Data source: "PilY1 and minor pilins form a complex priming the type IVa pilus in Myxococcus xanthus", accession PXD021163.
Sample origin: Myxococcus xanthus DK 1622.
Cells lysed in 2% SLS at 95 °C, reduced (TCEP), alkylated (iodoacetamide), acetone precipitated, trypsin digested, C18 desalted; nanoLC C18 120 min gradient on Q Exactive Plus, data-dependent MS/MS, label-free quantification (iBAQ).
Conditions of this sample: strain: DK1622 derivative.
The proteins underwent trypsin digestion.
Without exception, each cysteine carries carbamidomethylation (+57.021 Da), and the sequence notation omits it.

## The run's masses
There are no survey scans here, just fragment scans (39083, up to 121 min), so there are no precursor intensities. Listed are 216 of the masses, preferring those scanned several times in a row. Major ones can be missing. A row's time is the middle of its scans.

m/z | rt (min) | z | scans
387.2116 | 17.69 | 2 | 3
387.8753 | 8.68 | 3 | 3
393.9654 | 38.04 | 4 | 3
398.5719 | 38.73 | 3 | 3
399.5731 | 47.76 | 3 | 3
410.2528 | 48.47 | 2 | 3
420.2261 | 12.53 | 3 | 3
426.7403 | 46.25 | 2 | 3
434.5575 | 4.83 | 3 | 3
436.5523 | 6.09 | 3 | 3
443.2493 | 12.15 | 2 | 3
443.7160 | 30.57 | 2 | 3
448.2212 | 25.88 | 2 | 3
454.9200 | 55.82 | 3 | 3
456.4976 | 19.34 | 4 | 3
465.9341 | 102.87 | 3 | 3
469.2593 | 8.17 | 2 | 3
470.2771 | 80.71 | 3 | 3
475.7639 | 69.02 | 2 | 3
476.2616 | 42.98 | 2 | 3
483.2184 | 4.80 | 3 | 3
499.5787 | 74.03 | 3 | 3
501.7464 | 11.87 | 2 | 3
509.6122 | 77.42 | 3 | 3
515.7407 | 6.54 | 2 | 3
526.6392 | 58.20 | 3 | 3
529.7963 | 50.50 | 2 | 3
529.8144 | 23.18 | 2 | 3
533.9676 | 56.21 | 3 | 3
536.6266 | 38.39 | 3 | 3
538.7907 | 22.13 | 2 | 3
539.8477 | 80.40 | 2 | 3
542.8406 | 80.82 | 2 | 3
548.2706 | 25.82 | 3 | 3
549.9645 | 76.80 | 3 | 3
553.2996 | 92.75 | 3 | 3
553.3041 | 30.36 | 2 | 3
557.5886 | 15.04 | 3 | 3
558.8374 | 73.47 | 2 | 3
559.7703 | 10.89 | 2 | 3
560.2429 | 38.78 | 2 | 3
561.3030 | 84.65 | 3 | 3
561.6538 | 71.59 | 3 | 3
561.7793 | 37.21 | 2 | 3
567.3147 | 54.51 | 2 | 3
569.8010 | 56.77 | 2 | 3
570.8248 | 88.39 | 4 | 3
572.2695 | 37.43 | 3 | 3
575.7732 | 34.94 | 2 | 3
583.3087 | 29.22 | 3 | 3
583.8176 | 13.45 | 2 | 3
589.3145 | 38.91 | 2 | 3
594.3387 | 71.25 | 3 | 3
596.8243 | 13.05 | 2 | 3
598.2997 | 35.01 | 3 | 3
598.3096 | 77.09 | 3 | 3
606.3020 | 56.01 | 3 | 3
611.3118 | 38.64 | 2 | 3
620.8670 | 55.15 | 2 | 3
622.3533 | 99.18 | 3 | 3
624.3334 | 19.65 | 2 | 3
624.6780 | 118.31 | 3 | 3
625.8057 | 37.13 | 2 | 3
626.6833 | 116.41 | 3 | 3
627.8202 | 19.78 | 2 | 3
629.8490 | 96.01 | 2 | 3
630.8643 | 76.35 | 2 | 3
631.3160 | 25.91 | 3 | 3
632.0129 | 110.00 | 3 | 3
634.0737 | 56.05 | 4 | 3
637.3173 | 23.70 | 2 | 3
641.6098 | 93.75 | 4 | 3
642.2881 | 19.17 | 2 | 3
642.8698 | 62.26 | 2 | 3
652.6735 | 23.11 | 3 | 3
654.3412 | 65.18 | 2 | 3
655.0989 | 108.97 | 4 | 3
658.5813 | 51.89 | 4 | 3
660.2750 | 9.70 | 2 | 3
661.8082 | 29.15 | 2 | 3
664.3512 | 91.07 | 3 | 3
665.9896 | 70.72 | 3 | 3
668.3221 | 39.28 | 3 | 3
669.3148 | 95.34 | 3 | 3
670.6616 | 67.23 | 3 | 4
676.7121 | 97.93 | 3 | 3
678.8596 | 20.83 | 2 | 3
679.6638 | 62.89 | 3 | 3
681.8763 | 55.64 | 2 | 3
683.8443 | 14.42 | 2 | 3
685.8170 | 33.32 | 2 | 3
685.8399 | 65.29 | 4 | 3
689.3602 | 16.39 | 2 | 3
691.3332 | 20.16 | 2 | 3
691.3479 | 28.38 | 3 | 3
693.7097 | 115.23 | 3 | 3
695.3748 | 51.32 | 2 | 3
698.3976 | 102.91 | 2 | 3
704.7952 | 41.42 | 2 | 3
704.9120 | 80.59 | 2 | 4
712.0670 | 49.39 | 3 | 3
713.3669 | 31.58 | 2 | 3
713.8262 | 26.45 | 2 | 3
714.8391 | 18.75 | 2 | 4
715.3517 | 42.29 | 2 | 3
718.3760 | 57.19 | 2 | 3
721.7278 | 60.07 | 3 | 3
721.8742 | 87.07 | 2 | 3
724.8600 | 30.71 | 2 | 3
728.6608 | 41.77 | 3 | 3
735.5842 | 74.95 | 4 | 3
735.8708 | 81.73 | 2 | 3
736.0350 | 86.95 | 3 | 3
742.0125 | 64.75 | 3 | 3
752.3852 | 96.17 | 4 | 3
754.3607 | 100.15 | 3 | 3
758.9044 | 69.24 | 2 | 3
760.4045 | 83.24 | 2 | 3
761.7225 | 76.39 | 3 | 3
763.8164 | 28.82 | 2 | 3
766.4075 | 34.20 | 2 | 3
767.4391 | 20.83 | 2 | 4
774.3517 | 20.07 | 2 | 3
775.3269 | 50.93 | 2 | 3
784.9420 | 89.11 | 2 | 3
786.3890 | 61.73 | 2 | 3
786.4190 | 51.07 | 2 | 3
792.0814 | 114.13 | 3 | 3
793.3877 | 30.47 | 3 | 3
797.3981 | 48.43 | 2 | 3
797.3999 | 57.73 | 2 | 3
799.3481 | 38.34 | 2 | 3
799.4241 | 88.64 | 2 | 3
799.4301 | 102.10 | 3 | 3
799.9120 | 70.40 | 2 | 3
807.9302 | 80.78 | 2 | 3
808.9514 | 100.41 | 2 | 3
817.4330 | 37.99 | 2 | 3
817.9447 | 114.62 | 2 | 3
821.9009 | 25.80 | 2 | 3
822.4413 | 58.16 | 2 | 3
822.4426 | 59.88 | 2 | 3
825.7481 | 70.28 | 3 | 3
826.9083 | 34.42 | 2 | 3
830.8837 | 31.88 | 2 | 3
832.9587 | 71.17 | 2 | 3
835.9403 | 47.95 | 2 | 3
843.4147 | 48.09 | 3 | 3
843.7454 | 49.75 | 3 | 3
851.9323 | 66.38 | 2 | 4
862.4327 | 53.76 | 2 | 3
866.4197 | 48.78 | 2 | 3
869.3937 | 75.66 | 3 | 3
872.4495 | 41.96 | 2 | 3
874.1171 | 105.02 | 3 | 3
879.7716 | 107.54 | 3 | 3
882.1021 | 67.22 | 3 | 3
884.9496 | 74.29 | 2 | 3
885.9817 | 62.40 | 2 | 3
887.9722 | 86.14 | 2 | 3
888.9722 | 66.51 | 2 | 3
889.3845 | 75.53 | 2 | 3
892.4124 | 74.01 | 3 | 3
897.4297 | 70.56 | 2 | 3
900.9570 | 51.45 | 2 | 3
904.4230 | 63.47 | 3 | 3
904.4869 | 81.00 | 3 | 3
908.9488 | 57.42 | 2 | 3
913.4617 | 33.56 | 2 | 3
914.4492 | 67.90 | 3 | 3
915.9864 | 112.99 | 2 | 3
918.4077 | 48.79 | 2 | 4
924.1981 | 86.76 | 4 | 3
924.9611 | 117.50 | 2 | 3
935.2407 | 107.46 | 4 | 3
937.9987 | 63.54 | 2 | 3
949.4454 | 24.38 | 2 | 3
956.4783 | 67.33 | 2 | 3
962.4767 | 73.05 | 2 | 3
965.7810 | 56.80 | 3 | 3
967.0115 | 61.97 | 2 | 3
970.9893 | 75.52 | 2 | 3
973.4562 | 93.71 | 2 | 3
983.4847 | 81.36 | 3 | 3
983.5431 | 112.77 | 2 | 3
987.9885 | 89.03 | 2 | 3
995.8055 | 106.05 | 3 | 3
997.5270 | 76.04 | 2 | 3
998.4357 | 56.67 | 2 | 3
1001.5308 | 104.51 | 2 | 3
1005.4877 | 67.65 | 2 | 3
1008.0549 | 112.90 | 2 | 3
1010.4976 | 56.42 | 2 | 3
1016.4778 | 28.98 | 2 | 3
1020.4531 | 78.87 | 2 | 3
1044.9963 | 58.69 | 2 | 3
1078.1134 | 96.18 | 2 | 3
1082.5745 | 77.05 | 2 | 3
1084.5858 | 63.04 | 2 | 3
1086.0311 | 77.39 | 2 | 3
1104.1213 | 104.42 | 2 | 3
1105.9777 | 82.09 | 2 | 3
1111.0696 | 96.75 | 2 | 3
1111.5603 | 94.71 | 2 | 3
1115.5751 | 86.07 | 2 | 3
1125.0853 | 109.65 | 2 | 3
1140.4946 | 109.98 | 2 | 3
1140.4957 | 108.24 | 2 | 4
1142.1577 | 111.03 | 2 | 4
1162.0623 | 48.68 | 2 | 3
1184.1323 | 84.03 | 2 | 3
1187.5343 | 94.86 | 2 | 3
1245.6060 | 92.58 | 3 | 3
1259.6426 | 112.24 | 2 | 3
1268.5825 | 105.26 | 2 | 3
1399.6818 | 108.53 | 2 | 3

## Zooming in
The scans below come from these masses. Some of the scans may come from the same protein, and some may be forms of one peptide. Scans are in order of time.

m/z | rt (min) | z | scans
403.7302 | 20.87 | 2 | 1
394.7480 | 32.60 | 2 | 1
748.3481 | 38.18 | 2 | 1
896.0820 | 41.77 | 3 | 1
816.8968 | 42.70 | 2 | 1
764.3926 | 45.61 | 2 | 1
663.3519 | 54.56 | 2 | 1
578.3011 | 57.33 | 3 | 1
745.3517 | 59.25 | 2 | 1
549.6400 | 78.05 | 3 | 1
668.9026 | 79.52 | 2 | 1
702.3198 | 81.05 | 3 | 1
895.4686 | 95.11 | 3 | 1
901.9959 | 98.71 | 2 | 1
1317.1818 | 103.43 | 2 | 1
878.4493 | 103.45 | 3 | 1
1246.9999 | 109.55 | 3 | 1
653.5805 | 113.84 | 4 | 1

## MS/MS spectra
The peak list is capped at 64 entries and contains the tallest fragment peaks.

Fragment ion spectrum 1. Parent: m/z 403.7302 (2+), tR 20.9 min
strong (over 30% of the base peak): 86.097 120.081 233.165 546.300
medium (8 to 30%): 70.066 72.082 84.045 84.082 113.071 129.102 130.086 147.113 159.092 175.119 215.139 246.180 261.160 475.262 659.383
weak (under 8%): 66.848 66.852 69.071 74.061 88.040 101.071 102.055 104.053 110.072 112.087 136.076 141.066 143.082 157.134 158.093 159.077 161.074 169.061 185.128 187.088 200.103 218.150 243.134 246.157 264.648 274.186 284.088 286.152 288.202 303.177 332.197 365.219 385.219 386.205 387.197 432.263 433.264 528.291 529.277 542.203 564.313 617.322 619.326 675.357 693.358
Labelled peaks: 175.119 -> y1, 246.157 -> y2, 303.177 -> y3, 475.262 -> y5, 546.300 -> y6, 659.383 -> y7, 261.160 -> b2, 332.197 -> b3, 158.093 -> y1-NH3, 286.152 -> y3-NH3, 387.197 -> y4-NH3, 528.291 -> y6-H2O, 529.277 -> y6-NH3, 264.648 -> y6-H2O++, 385.219 -> b4-H2O, 233.165 -> a2, 141.066 -> internal TG-H2O, 143.082 -> internal AA, 157.134 -> internal LA-CO, 159.077 -> internal TG, 185.128 -> internal LA, 74.061 -> T immonium, 86.097 -> L/I immonium, 112.087 -> R-NH3 immonium, 120.081 -> F immonium
Sequence: FLAATGAR
Est. probability: 99%

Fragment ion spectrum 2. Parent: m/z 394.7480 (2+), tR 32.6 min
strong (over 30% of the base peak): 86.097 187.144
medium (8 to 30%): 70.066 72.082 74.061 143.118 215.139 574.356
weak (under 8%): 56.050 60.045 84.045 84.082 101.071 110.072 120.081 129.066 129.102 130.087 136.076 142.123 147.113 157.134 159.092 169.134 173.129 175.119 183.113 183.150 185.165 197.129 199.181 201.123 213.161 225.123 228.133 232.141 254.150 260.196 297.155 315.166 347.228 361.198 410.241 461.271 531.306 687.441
Labelled peaks: 147.113 -> y1, 260.196 -> y2, 347.228 -> y3, 461.271 -> y4, 574.356 -> y5, 687.441 -> y6, 215.139 -> b2, 129.102 -> y1-H2O, 130.087 -> y1-NH3, 197.129 -> b2-H2O, 74.061 -> a1, 187.144 -> a2, 173.129 -> internal SI-CO, 183.113 -> internal SI-H2O, 201.123 -> internal SI, 228.133 -> internal IN, 297.155 -> internal INS-H2O, 315.166 -> internal INS, 60.045 -> S immonium, 84.082 -> K-NH3 immonium, 86.097 -> L/I immonium
Sequence: TLINSIK
Est. probability: 99%

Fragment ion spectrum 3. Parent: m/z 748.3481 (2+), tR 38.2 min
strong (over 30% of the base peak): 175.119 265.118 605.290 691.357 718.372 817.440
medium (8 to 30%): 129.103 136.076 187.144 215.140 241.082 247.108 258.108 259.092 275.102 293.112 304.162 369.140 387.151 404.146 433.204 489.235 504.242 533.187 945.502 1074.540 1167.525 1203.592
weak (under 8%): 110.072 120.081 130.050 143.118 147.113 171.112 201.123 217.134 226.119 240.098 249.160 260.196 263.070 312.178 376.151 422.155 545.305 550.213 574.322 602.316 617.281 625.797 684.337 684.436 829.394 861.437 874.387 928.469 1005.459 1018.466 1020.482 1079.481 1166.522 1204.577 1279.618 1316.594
Labelled peaks: 175.119 -> y1, 304.162 -> y2, 433.204 -> y3, 504.242 -> y4, 605.290 -> y5, 718.372 -> y6, 817.440 -> y7, 945.502 -> y8, 1074.540 -> y9, 1203.592 -> y10, 293.112 -> b2, 422.155 -> b3, 928.469 -> y8-NH3, 275.102 -> b2-H2O, 404.146 -> b3-H2O, 533.187 -> b4-H2O, 874.387 -> b7-NH3, 265.118 -> a2, 187.144 -> internal LT-CO, 215.140 -> internal LT, 240.098 -> internal EQ-H2O, 241.082 -> internal EE-H2O, 258.108 -> internal EQ, 259.092 -> internal EE, 369.140 -> internal EEQ-H2O, 387.151 -> internal EEQ, 550.213 -> internal YEEQ, 136.076 -> Y immonium
Sequence: EYEEQVLTAEER
Est. probability: 99%

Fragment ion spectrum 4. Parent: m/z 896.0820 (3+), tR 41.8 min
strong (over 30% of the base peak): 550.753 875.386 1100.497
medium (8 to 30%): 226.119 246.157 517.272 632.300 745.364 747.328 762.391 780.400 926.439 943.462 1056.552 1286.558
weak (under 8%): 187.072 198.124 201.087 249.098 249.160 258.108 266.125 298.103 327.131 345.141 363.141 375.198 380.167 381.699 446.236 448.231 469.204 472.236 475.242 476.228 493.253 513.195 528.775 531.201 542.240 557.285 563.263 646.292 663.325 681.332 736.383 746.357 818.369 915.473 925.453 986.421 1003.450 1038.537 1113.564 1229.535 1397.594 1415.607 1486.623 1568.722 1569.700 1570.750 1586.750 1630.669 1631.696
Labelled peaks: 246.157 -> y2, 375.198 -> y3, 446.236 -> y4, 517.272 -> y5, 632.300 -> y6, 747.328 -> y7, 818.369 -> y8, 875.386 -> y9, 1003.450 -> y10, 1100.497 -> y11, 550.753 -> y11++, 1229.535 -> y12, 1286.558 -> y13, 1415.607 -> y14, 1486.623 -> y15, 266.125 -> b2, 380.167 -> b3, 493.253 -> b4, 681.332 -> b6, 780.400 -> b7, 943.462 -> b8, 472.236 -> b8++, 1056.552 -> b9, 528.775 -> b9++, 1113.564 -> b10, 557.285 -> b10++, 1586.750 -> b15, 986.421 -> y10-NH3, 542.240 -> y11-NH3++, 1397.594 -> y14-H2O, 249.098 -> b2-NH3, 363.141 -> b3-NH3, 475.242 -> b4-H2O, 476.228 -> b4-NH3, 563.263 -> b5-NH3, 663.325 -> b6-H2O, 762.391 -> b7-H2O, 381.699 -> b7-H2O++, 925.453 -> b8-H2O, 926.439 -> b8-NH3, 1038.537 -> b9-H2O, 1568.722 -> b15-H2O, 1569.700 -> b15-NH3, 915.473 -> a8, 187.072 -> internal EG, 198.124 -> internal PQ-CO, 201.087 -> internal AE, 226.119 -> internal PQ, 258.108 -> internal AEG, 345.141 -> internal GSAE, 469.204 -> internal PQGAD
Sequence: QHNISTVYIGSAEGEPQGADDAAEAR
Est. probability: 99%

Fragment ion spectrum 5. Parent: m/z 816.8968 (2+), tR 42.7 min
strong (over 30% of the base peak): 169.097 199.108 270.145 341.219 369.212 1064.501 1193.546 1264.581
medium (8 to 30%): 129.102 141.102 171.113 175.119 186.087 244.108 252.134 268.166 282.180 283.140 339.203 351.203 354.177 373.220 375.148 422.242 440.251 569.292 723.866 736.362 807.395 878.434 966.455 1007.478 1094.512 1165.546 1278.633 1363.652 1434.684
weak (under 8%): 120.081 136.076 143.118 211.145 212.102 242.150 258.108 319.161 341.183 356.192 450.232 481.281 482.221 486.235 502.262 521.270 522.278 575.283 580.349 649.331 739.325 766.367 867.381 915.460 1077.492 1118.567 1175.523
Labelled peaks: 175.119 -> y1, 373.220 -> y3, 502.262 -> y4, 649.331 -> y5, 736.362 -> y6, 807.395 -> y7, 878.434 -> y8, 1007.478 -> y9, 1064.501 -> y10, 1193.546 -> y11, 1264.581 -> y12, 1363.652 -> y13, 1434.684 -> y14, 766.367 -> y15++, 199.108 -> b2, 270.145 -> b3, 369.212 -> b4, 440.251 -> b5, 569.292 -> b6, 356.192 -> y3-NH3, 1175.523 -> y11-H2O, 252.134 -> b3-H2O, 351.203 -> b4-H2O, 422.242 -> b5-H2O, 966.455 -> b11-H2O, 171.113 -> a2, 242.150 -> a3, 341.219 -> a4, 141.102 -> internal PA-CO, 169.097 -> internal PA, 258.108 -> internal AEG, 268.166 -> internal PAV, 339.203 -> internal PAVA, 120.081 -> F immonium
Sequence: TPAVAEGEAASFEPTR
Est. probability: 99%
Another precursor seems to contribute: ANPALAQVQQEYGDK/2 at m/z 816.41, with 186.087 -> b2, 283.140 -> b3, 319.161 -> y3, 354.177 -> b4, 482.221 -> y4, 739.325 -> y6, 867.381 -> y7, 1094.512 -> y9, 1165.546 -> y10, 1278.633 -> y11

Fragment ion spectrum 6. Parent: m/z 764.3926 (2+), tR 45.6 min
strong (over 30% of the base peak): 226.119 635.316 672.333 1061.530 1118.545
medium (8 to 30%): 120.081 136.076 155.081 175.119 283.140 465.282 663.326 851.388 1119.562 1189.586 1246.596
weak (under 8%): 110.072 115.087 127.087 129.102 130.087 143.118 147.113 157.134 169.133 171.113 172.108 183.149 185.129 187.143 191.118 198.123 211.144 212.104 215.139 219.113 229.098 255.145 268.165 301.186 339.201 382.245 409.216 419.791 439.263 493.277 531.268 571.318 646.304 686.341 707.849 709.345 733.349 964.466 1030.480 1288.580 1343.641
Labelled peaks: 175.119 -> y1, 409.216 -> y3, 635.316 -> y5, 851.388 -> y7, 964.466 -> y8, 1061.530 -> y9, 531.268 -> y9++, 1118.545 -> y10, 1189.586 -> y11, 1246.596 -> y12, 1343.641 -> y13, 672.333 -> y13++, 707.849 -> y14++, 185.129 -> b2, 339.201 -> b4, 1119.562 -> b12, 663.326 -> y13-H2O++, 157.134 -> a2, 127.087 -> internal PG-CO, 155.081 -> internal PG, 183.149 -> internal PL-CO, 211.144 -> internal PL, 226.119 -> internal APG, 268.165 -> internal GPL, 283.140 -> internal PGAG, 493.277 -> internal PGAGPL, 136.076 -> Y immonium
Sequence: LAPGAGPLSEPEYAR
Est. probability: 99%

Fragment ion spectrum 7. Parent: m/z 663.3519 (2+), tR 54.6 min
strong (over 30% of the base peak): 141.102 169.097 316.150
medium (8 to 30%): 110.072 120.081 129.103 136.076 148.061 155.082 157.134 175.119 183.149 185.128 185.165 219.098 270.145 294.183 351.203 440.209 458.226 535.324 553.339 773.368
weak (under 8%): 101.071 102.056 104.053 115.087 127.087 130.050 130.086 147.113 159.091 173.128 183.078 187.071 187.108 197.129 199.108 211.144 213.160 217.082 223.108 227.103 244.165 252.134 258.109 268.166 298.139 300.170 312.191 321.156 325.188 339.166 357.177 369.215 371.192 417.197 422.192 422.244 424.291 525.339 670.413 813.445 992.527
Labelled peaks: 148.061 -> y1, 219.098 -> y2, 316.150 -> y3, 417.197 -> y4, 773.368 -> y8, 185.128 -> b2, 553.339 -> b6, 130.050 -> y1-H2O, 298.139 -> y3-H2O, 535.324 -> b6-H2O, 157.134 -> a2, 525.339 -> a6, 252.134 -> internal TPA-H2O, 268.166 -> internal LGP, 270.145 -> internal TPA, 294.183 -> internal PLT-H2O, 312.191 -> internal PLT, 357.177 -> internal PATS, 369.215 -> internal GPLT, 371.192 -> internal TPAT, 458.226 -> internal PATST, 102.056 -> E immonium
Sequence: ALGPLTPATSTPAE
Est. probability: 90%

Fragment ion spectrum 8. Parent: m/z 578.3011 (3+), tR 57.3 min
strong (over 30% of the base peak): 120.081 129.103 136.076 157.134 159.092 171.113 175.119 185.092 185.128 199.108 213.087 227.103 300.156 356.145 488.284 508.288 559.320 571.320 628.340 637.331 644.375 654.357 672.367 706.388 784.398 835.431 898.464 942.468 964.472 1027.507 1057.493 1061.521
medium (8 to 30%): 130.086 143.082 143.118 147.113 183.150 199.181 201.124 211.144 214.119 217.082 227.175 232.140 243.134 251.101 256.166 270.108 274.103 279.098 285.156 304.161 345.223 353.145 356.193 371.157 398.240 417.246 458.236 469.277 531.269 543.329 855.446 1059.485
Labelled peaks: 175.119 -> y1, 304.161 -> y2, 417.246 -> y3, 488.284 -> y4, 559.320 -> y5, 706.388 -> y6, 835.431 -> y7, 964.472 -> y8, 1061.521 -> y9, 531.269 -> y9++, 458.236 -> b4, 571.320 -> b5, 672.367 -> b6, 898.464 -> b8, 1027.507 -> b9, 654.357 -> b6-H2O, 644.375 -> a6, 256.166 -> internal AAI, 356.145 -> internal PEE, 120.081 -> F immonium
Sequence: RAETLTPEEFAAIER
Est. probability: 99%

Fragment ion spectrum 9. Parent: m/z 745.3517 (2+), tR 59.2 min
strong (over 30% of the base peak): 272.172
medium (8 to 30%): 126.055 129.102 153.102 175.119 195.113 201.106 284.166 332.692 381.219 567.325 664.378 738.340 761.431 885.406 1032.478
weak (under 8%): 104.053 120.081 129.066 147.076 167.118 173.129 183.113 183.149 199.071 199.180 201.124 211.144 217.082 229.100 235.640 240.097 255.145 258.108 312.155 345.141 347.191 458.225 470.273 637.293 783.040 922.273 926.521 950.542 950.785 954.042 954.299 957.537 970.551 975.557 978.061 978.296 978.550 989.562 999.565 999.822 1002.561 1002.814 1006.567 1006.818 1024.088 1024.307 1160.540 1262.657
Labelled peaks: 175.119 -> y1, 272.172 -> y2, 637.293 -> y5, 738.340 -> y6, 885.406 -> y7, 1032.478 -> y8, 1160.540 -> y9, 201.124 -> b2, 458.225 -> b4, 255.145 -> y2-NH3, 183.113 -> b2-H2O, 312.155 -> b3-H2O, 173.129 -> a2, 345.141 -> internal SEQ, 120.081 -> F immonium
Sequence: LSEQFFTYSDPR
Est. probability: 99%

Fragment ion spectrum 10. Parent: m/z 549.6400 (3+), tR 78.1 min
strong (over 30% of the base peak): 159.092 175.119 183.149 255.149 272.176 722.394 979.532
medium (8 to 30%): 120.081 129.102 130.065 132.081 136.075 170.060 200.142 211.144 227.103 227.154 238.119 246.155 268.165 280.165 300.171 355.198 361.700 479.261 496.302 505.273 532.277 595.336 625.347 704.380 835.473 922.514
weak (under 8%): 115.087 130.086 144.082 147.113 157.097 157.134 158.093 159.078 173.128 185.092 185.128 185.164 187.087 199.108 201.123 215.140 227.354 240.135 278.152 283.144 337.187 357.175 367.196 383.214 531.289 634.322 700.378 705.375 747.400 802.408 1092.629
Labelled peaks: 175.119 -> y1, 246.155 -> y2, 383.214 -> y3, 496.302 -> y4, 625.347 -> y5, 722.394 -> y6, 361.700 -> y6++, 835.473 -> y7, 922.514 -> y8, 979.532 -> y9, 1092.629 -> y10, 595.336 -> y11++, 300.171 -> b2, 158.093 -> y1-NH3, 240.135 -> y4-NH3++, 704.380 -> y6-H2O, 705.375 -> y6-NH3, 272.176 -> a2, 157.097 -> internal SP-CO, 157.134 -> internal LA-CO, 159.078 -> internal AS, 173.128 -> internal SL-CO, 183.149 -> internal PL-CO, 185.092 -> internal SP, 185.128 -> internal LA, 199.108 -> internal PE-CO, 201.123 -> internal SL, 211.144 -> internal PL, 227.103 -> internal PE, 268.165 -> internal PLG, 355.198 -> internal SPLG, 159.092 -> W immonium
Sequence: WLASPLGSLPEIHAR
Est. probability: 99%

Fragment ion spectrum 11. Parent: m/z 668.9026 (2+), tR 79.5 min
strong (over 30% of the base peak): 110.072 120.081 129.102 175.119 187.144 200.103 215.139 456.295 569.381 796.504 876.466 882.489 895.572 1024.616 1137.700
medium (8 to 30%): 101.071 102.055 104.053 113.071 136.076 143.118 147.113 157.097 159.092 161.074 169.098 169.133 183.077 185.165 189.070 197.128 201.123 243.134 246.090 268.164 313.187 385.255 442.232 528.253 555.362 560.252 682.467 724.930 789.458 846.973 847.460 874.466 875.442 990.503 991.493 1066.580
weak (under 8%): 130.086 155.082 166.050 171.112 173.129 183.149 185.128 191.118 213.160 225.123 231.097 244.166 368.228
Labelled peaks: 175.119 -> y1, 385.255 -> y3, 456.295 -> y4, 569.381 -> y5, 682.467 -> y6, 796.504 -> y7, 895.572 -> y8, 1024.616 -> y9, 1137.700 -> y10, 200.103 -> b2, 313.187 -> b3, 442.232 -> b4, 368.228 -> y3-NH3, 183.077 -> b2-NH3, 101.071 -> Q immonium, 102.055 -> E immonium
Sequence: AQLEVNLIAPLR
Est. probability: 99%

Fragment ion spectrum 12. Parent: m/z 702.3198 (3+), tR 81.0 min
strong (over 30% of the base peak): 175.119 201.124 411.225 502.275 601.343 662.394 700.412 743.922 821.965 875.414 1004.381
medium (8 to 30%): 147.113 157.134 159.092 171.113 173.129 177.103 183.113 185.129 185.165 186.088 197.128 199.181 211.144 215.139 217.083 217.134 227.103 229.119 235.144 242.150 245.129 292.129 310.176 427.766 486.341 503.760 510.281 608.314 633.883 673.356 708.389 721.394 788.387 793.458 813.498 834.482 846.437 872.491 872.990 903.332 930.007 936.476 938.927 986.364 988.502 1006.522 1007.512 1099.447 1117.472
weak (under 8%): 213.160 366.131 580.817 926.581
Labelled peaks: 147.113 -> y1, 310.176 -> y2, 411.225 -> y3, 673.356 -> y5, 788.387 -> y6, 875.414 -> y7, 988.502 -> y8, 938.927 -> y15++, 229.119 -> b2, 903.332 -> b7, 1004.381 -> b8, 1117.472 -> b9, 986.364 -> b8-H2O, 1099.447 -> b9-H2O, 201.124 -> a2, 366.131 -> internal SDY
Sequence: DLCFDHDTILSDYVTYK
Est. probability: 99%
Another precursor seems to contribute: AQHTGLLLGTGQLLVVGGVNR/3 at m/z 701.74, with 175.119 -> y1, 502.275 -> y5, 601.343 -> y6, 608.314 -> b6, 700.412 -> y7, 813.498 -> y8, 834.482 -> b8, 926.581 -> y9

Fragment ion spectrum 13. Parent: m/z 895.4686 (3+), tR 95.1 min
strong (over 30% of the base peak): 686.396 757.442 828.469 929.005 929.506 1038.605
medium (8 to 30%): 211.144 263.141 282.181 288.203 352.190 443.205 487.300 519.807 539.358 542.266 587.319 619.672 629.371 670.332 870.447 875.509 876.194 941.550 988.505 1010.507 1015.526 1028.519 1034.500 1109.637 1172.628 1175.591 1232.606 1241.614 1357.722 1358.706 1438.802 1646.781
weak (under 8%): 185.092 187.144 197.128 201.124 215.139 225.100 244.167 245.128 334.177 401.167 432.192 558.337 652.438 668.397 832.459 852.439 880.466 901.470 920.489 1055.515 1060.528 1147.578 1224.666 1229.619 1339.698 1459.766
Labelled peaks: 288.203 -> y2, 487.300 -> y5, 558.337 -> y6, 629.371 -> y7, 686.396 -> y8, 828.469 -> y10, 941.550 -> y11, 1038.605 -> y12, 519.807 -> y12++, 1109.637 -> y13, 1224.666 -> y14, 1339.698 -> y15, 225.100 -> b2, 443.205 -> b4, 670.332 -> b6, 870.447 -> b8, 1028.519 -> b10, 1175.591 -> b11, 1232.606 -> b12, 1646.781 -> b16, 852.439 -> b8-H2O, 1010.507 -> b10-H2O, 1055.515 -> b22-NH3++, 201.124 -> internal SL, 211.144 -> internal PL, 282.181 -> internal APL, 401.167 -> internal GLDD
Sequence: SHFAVQSLSAFGLDDAPLAAGAAGAALR
Est. probability: 99%

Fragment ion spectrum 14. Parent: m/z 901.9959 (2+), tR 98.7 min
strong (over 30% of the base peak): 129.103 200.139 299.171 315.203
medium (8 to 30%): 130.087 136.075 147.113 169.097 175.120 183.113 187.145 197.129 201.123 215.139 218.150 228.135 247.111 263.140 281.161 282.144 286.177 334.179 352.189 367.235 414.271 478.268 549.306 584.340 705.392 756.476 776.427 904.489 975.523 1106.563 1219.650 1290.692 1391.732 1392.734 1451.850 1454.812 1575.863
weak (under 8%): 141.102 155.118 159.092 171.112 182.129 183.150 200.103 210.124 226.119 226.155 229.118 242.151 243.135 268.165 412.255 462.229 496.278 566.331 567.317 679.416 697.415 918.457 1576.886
Labelled peaks: 147.113 -> y1, 218.150 -> y2, 315.203 -> y3, 414.271 -> y4, 705.392 -> y7, 776.427 -> y8, 904.489 -> y9, 975.523 -> y10, 1106.563 -> y11, 1219.650 -> y12, 1290.692 -> y13, 1391.732 -> y14, 1575.863 -> y16, 228.135 -> b2, 299.171 -> b3, 412.255 -> b4, 584.340 -> b6, 129.103 -> y1-H2O, 130.087 -> y1-NH3, 201.123 -> y2-NH3, 210.124 -> b2-H2O, 281.161 -> b3-H2O, 282.144 -> b3-NH3, 496.278 -> b5-NH3, 566.331 -> b6-H2O, 567.317 -> b6-NH3, 679.416 -> b7-H2O, 200.139 -> a2, 141.102 -> internal PA-CO, 169.097 -> internal PA, 171.112 -> internal VA, 187.145 -> internal LT-CO, 197.129 -> internal VP, 200.103 -> internal AQ, 215.139 -> internal LT, 268.165 -> internal VPA, 286.177 -> internal ALT, 334.179 -> internal SFV, 1392.734 -> y14 13C
Sequence: QVALTALMAQAGSFVPAK
Est. probability: 99%

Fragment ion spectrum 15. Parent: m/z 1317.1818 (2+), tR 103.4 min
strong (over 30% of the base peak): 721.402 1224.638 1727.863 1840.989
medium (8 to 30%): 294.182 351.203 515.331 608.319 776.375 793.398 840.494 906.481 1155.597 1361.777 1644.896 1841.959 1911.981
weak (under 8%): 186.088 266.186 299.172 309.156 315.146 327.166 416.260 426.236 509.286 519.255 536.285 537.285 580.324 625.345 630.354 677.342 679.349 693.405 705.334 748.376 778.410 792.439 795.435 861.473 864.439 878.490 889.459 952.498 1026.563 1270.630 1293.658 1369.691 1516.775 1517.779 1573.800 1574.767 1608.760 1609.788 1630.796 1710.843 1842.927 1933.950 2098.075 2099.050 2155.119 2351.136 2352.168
Labelled peaks: 416.260 -> y4, 515.331 -> y5, 630.354 -> y6, 840.494 -> y8, 1026.563 -> y10, 1155.597 -> y11, 1270.630 -> y12, 1369.691 -> y13, 1516.775 -> y14, 1573.800 -> y15, 1630.796 -> y16, 1727.863 -> y17, 864.439 -> y17++, 1911.981 -> y19, 2098.075 -> y20, 2155.119 -> y21, 1224.638 -> y24++, 186.088 -> b2, 536.285 -> b6, 793.398 -> b8, 906.481 -> b9, 952.498 -> y9-NH3, 1710.843 -> y17-NH3, 519.255 -> b6-NH3, 705.334 -> b7-NH3, 776.375 -> b8-NH3, 889.459 -> b9-NH3, 878.490 -> a9, 294.182 -> internal PPV, 309.156 -> internal NPP, 315.146 -> internal GWA, 351.203 -> internal PPVG, 537.285 -> internal PPVGW, 608.319 -> internal PPVGWA, 1517.779 -> y14 13C
Sequence: ANPPVGWALPGGFVDEGEPLDVAAVR
Est. probability: 90%

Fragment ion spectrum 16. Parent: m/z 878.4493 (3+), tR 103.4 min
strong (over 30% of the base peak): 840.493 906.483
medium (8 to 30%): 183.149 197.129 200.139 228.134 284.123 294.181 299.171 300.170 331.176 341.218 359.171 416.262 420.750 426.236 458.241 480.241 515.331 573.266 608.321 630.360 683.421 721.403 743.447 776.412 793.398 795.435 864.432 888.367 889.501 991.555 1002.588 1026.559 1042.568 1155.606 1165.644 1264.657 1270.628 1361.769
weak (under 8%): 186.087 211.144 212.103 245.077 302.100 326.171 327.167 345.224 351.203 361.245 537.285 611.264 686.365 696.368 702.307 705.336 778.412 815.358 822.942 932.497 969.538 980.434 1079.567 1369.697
Same neutral mass as scan 15, in a different charge state and at about the same time. The peaks in common include that scan's y5, y6, y8, y10, y11, y12, y13 and y17++.
Labelled peaks: 345.224 -> y3, 416.262 -> y4, 515.331 -> y5, 630.360 -> y6, 743.447 -> y7, 840.493 -> y8, 420.750 -> y8++, 969.538 -> y9, 1026.559 -> y10, 1155.606 -> y11, 1270.628 -> y12, 1369.697 -> y13, 864.432 -> y17++, 186.087 -> b2, 793.398 -> b8, 906.483 -> b9, 1264.657 -> b13, 705.336 -> b7-NH3, 183.149 -> internal LP-CO, 197.129 -> internal PV, 211.144 -> internal LP, 212.103 -> internal NP, 245.077 -> internal DE, 284.123 -> internal GEP, 294.181 -> internal PPV, 302.100 -> internal DEG, 326.171 -> internal PLD, 341.218 -> internal VAAV, 351.203 -> internal PPVG, 359.171 -> internal PGGF, 458.241 -> internal PGGFV, 537.285 -> internal PPVGW, 573.266 -> internal PGGFVD, 608.321 -> internal PPVGWA
Sequence: ANPPVGWALPGGFVDEGEPLDVAAVR
Est. probability: 99%
Another precursor seems to contribute: LNAAPTQVPVPADPVYLLDQTATIK/3 at m/z 879.15, with 228.134 -> b2, 299.171 -> b3, 361.245 -> y3, 696.368 -> b7, 776.412 -> y7, 795.435 -> b8, 889.501 -> y8, 991.555 -> b10, 1002.588 -> y9, 1165.644 -> y10, 1361.769 -> y12

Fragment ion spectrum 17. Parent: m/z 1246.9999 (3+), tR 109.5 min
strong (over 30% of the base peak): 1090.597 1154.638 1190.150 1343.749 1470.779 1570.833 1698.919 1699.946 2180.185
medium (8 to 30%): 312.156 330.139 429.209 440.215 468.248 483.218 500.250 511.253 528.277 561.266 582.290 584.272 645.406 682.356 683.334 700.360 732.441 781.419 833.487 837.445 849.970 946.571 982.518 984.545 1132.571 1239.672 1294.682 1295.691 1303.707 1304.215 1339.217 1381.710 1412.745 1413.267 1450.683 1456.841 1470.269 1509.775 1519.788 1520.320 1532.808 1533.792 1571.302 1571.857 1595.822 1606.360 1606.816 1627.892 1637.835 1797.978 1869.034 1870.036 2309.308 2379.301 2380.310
Labelled peaks: 645.406 -> y5, 732.441 -> y6, 833.487 -> y7, 946.571 -> y8, 1343.749 -> y11, 1456.841 -> y12, 1627.892 -> y14, 1698.919 -> y15, 849.970 -> y15++, 1797.978 -> y16, 1869.034 -> y17, 984.545 -> y18++, 2180.185 -> y20, 1090.597 -> y20++, 1154.638 -> y22++, 2379.301 -> y23, 1190.150 -> y23++, 1239.672 -> y24++, 1303.707 -> y25++, 1339.217 -> y26++, 1412.745 -> y27++, 1470.269 -> y28++, 1519.788 -> y29++, 528.277 -> b6, 700.360 -> b8, 1132.571 -> b12, 1595.822 -> b33++, 1294.682 -> y25-H2O++, 440.215 -> b5-NH3, 511.253 -> b6-NH3, 582.290 -> b7-NH3, 682.356 -> b8-H2O, 683.334 -> b8-NH3, 781.419 -> b9-H2O, 1637.835 -> b18-H2O, 312.156 -> internal PDV, 330.139 -> internal SGNA, 1304.215 -> y25++ 13C, 1470.779 -> y28++ 13C, 1870.036 -> y17 13C, 2380.310 -> y23 13C
Sequence: VVSGNAATVDFAQVAGAPDVAVAGNLPYHLTSPILFR with an M+1 precursor
Est. probability: 99%

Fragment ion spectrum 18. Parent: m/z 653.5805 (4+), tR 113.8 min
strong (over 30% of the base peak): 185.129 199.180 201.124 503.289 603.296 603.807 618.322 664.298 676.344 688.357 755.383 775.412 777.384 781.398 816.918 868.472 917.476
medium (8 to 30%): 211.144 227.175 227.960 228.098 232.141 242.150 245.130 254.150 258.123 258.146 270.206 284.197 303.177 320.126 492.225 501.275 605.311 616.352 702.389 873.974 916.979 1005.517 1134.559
Labelled peaks: 303.177 -> y3, 503.289 -> y5, 618.322 -> y6, 755.383 -> y7, 868.472 -> y8, 1005.517 -> y9, 1134.559 -> y10, 603.296 -> y11++, 688.357 -> y13++, 781.398 -> y14++, 816.918 -> y15++, 916.979 -> y17++, 228.098 -> b3-H2O, 185.129 -> internal IA, 201.124 -> internal LS, 242.150 -> internal AVA, 258.123 -> internal AW, 258.146 -> internal GLS, 320.126 -> internal FDG
Sequence: GTSTFDGLSIAWAVAEHLHDTVGAR
Est. probability: 99%

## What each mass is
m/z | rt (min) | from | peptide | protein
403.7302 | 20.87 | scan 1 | FLAATGAR | rsmA
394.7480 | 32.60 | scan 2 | TLINSIK | rsmA
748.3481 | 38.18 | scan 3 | EYEEQVLTAEER | mutS
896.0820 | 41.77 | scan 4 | QHNISTVYIGSAEGEPQGADDAAEAR | Hydrolase, NUDIX family (Q1D986)
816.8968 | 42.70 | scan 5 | TPAVAEGEAASFEPTR | mutS
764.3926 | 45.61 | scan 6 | LAPGAGPLSEPEYAR | Oxidoreductase, short-chain dehydrogenase/reductase family (Q1CX81)
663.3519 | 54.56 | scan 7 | ALGPLTPATSTPAE | rsmA
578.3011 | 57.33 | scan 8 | RAETLTPEEFAAIER | rsmA
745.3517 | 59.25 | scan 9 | LSEQFFTYSDPR | Hydrolase, NUDIX family (Q1D986)
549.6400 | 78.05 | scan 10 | WLASPLGSLPEIHAR | mutS
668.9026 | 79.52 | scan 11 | AQLEVNLIAPLR | Oxidoreductase, short-chain dehydrogenase/reductase family (Q1CX81)
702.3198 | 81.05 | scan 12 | DLCFDHDTILSDYVTYK | Hydrolase, NUDIX family (Q1D986)
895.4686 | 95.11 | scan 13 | SHFAVQSLSAFGLDDAPLAAGAAGAALR | mutS
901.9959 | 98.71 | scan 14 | QVALTALMAQAGSFVPAK | mutS
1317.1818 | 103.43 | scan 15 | ANPPVGWALPGGFVDEGEPLDVAAVR | Hydrolase, NUDIX family (Q1D986)
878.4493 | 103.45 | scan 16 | ANPPVGWALPGGFVDEGEPLDVAAVR | Hydrolase, NUDIX family (Q1D986)
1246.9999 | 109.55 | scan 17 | VVSGNAATVDFAQVAGAPDVAVAGNLPYHLTSPILFR with an M+1 precursor | rsmA
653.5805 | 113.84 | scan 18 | GTSTFDGLSIAWAVAEHLHDTVGAR | mutS

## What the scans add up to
- Scans 1, 2, 7, 8 and 17: 5 peptides of Ribosomal RNA small subunit methyltransferase A (rsmA, Q1DAP2). These scans cover residues 58-65, 89-125, 224-230 and 255-283 of its 283 residues.
- Scans 3, 5, 10, 13, 14 and 18: 6 peptides of DNA mismatch repair protein MutS (mutS, Q1D5J6). These scans cover residues 202-217, 224-251, 320-334, 521-532, 643-660 and 715-739 of its 893 residues.
- Scans 4, 9, 12, 15 and 16: 4 peptides of Hydrolase, NUDIX family (MXAN_2568, Q1D986). These scans cover residues 28-53, 65-76, 81-106 and 116-132 of its 140 residues.
- Scans 6 and 11: 2 peptides of Oxidoreductase, short-chain dehydrogenase/reductase family (MXAN_6877, Q1CX81). These scans cover residues 106-117 and 193-207 of its 259 residues.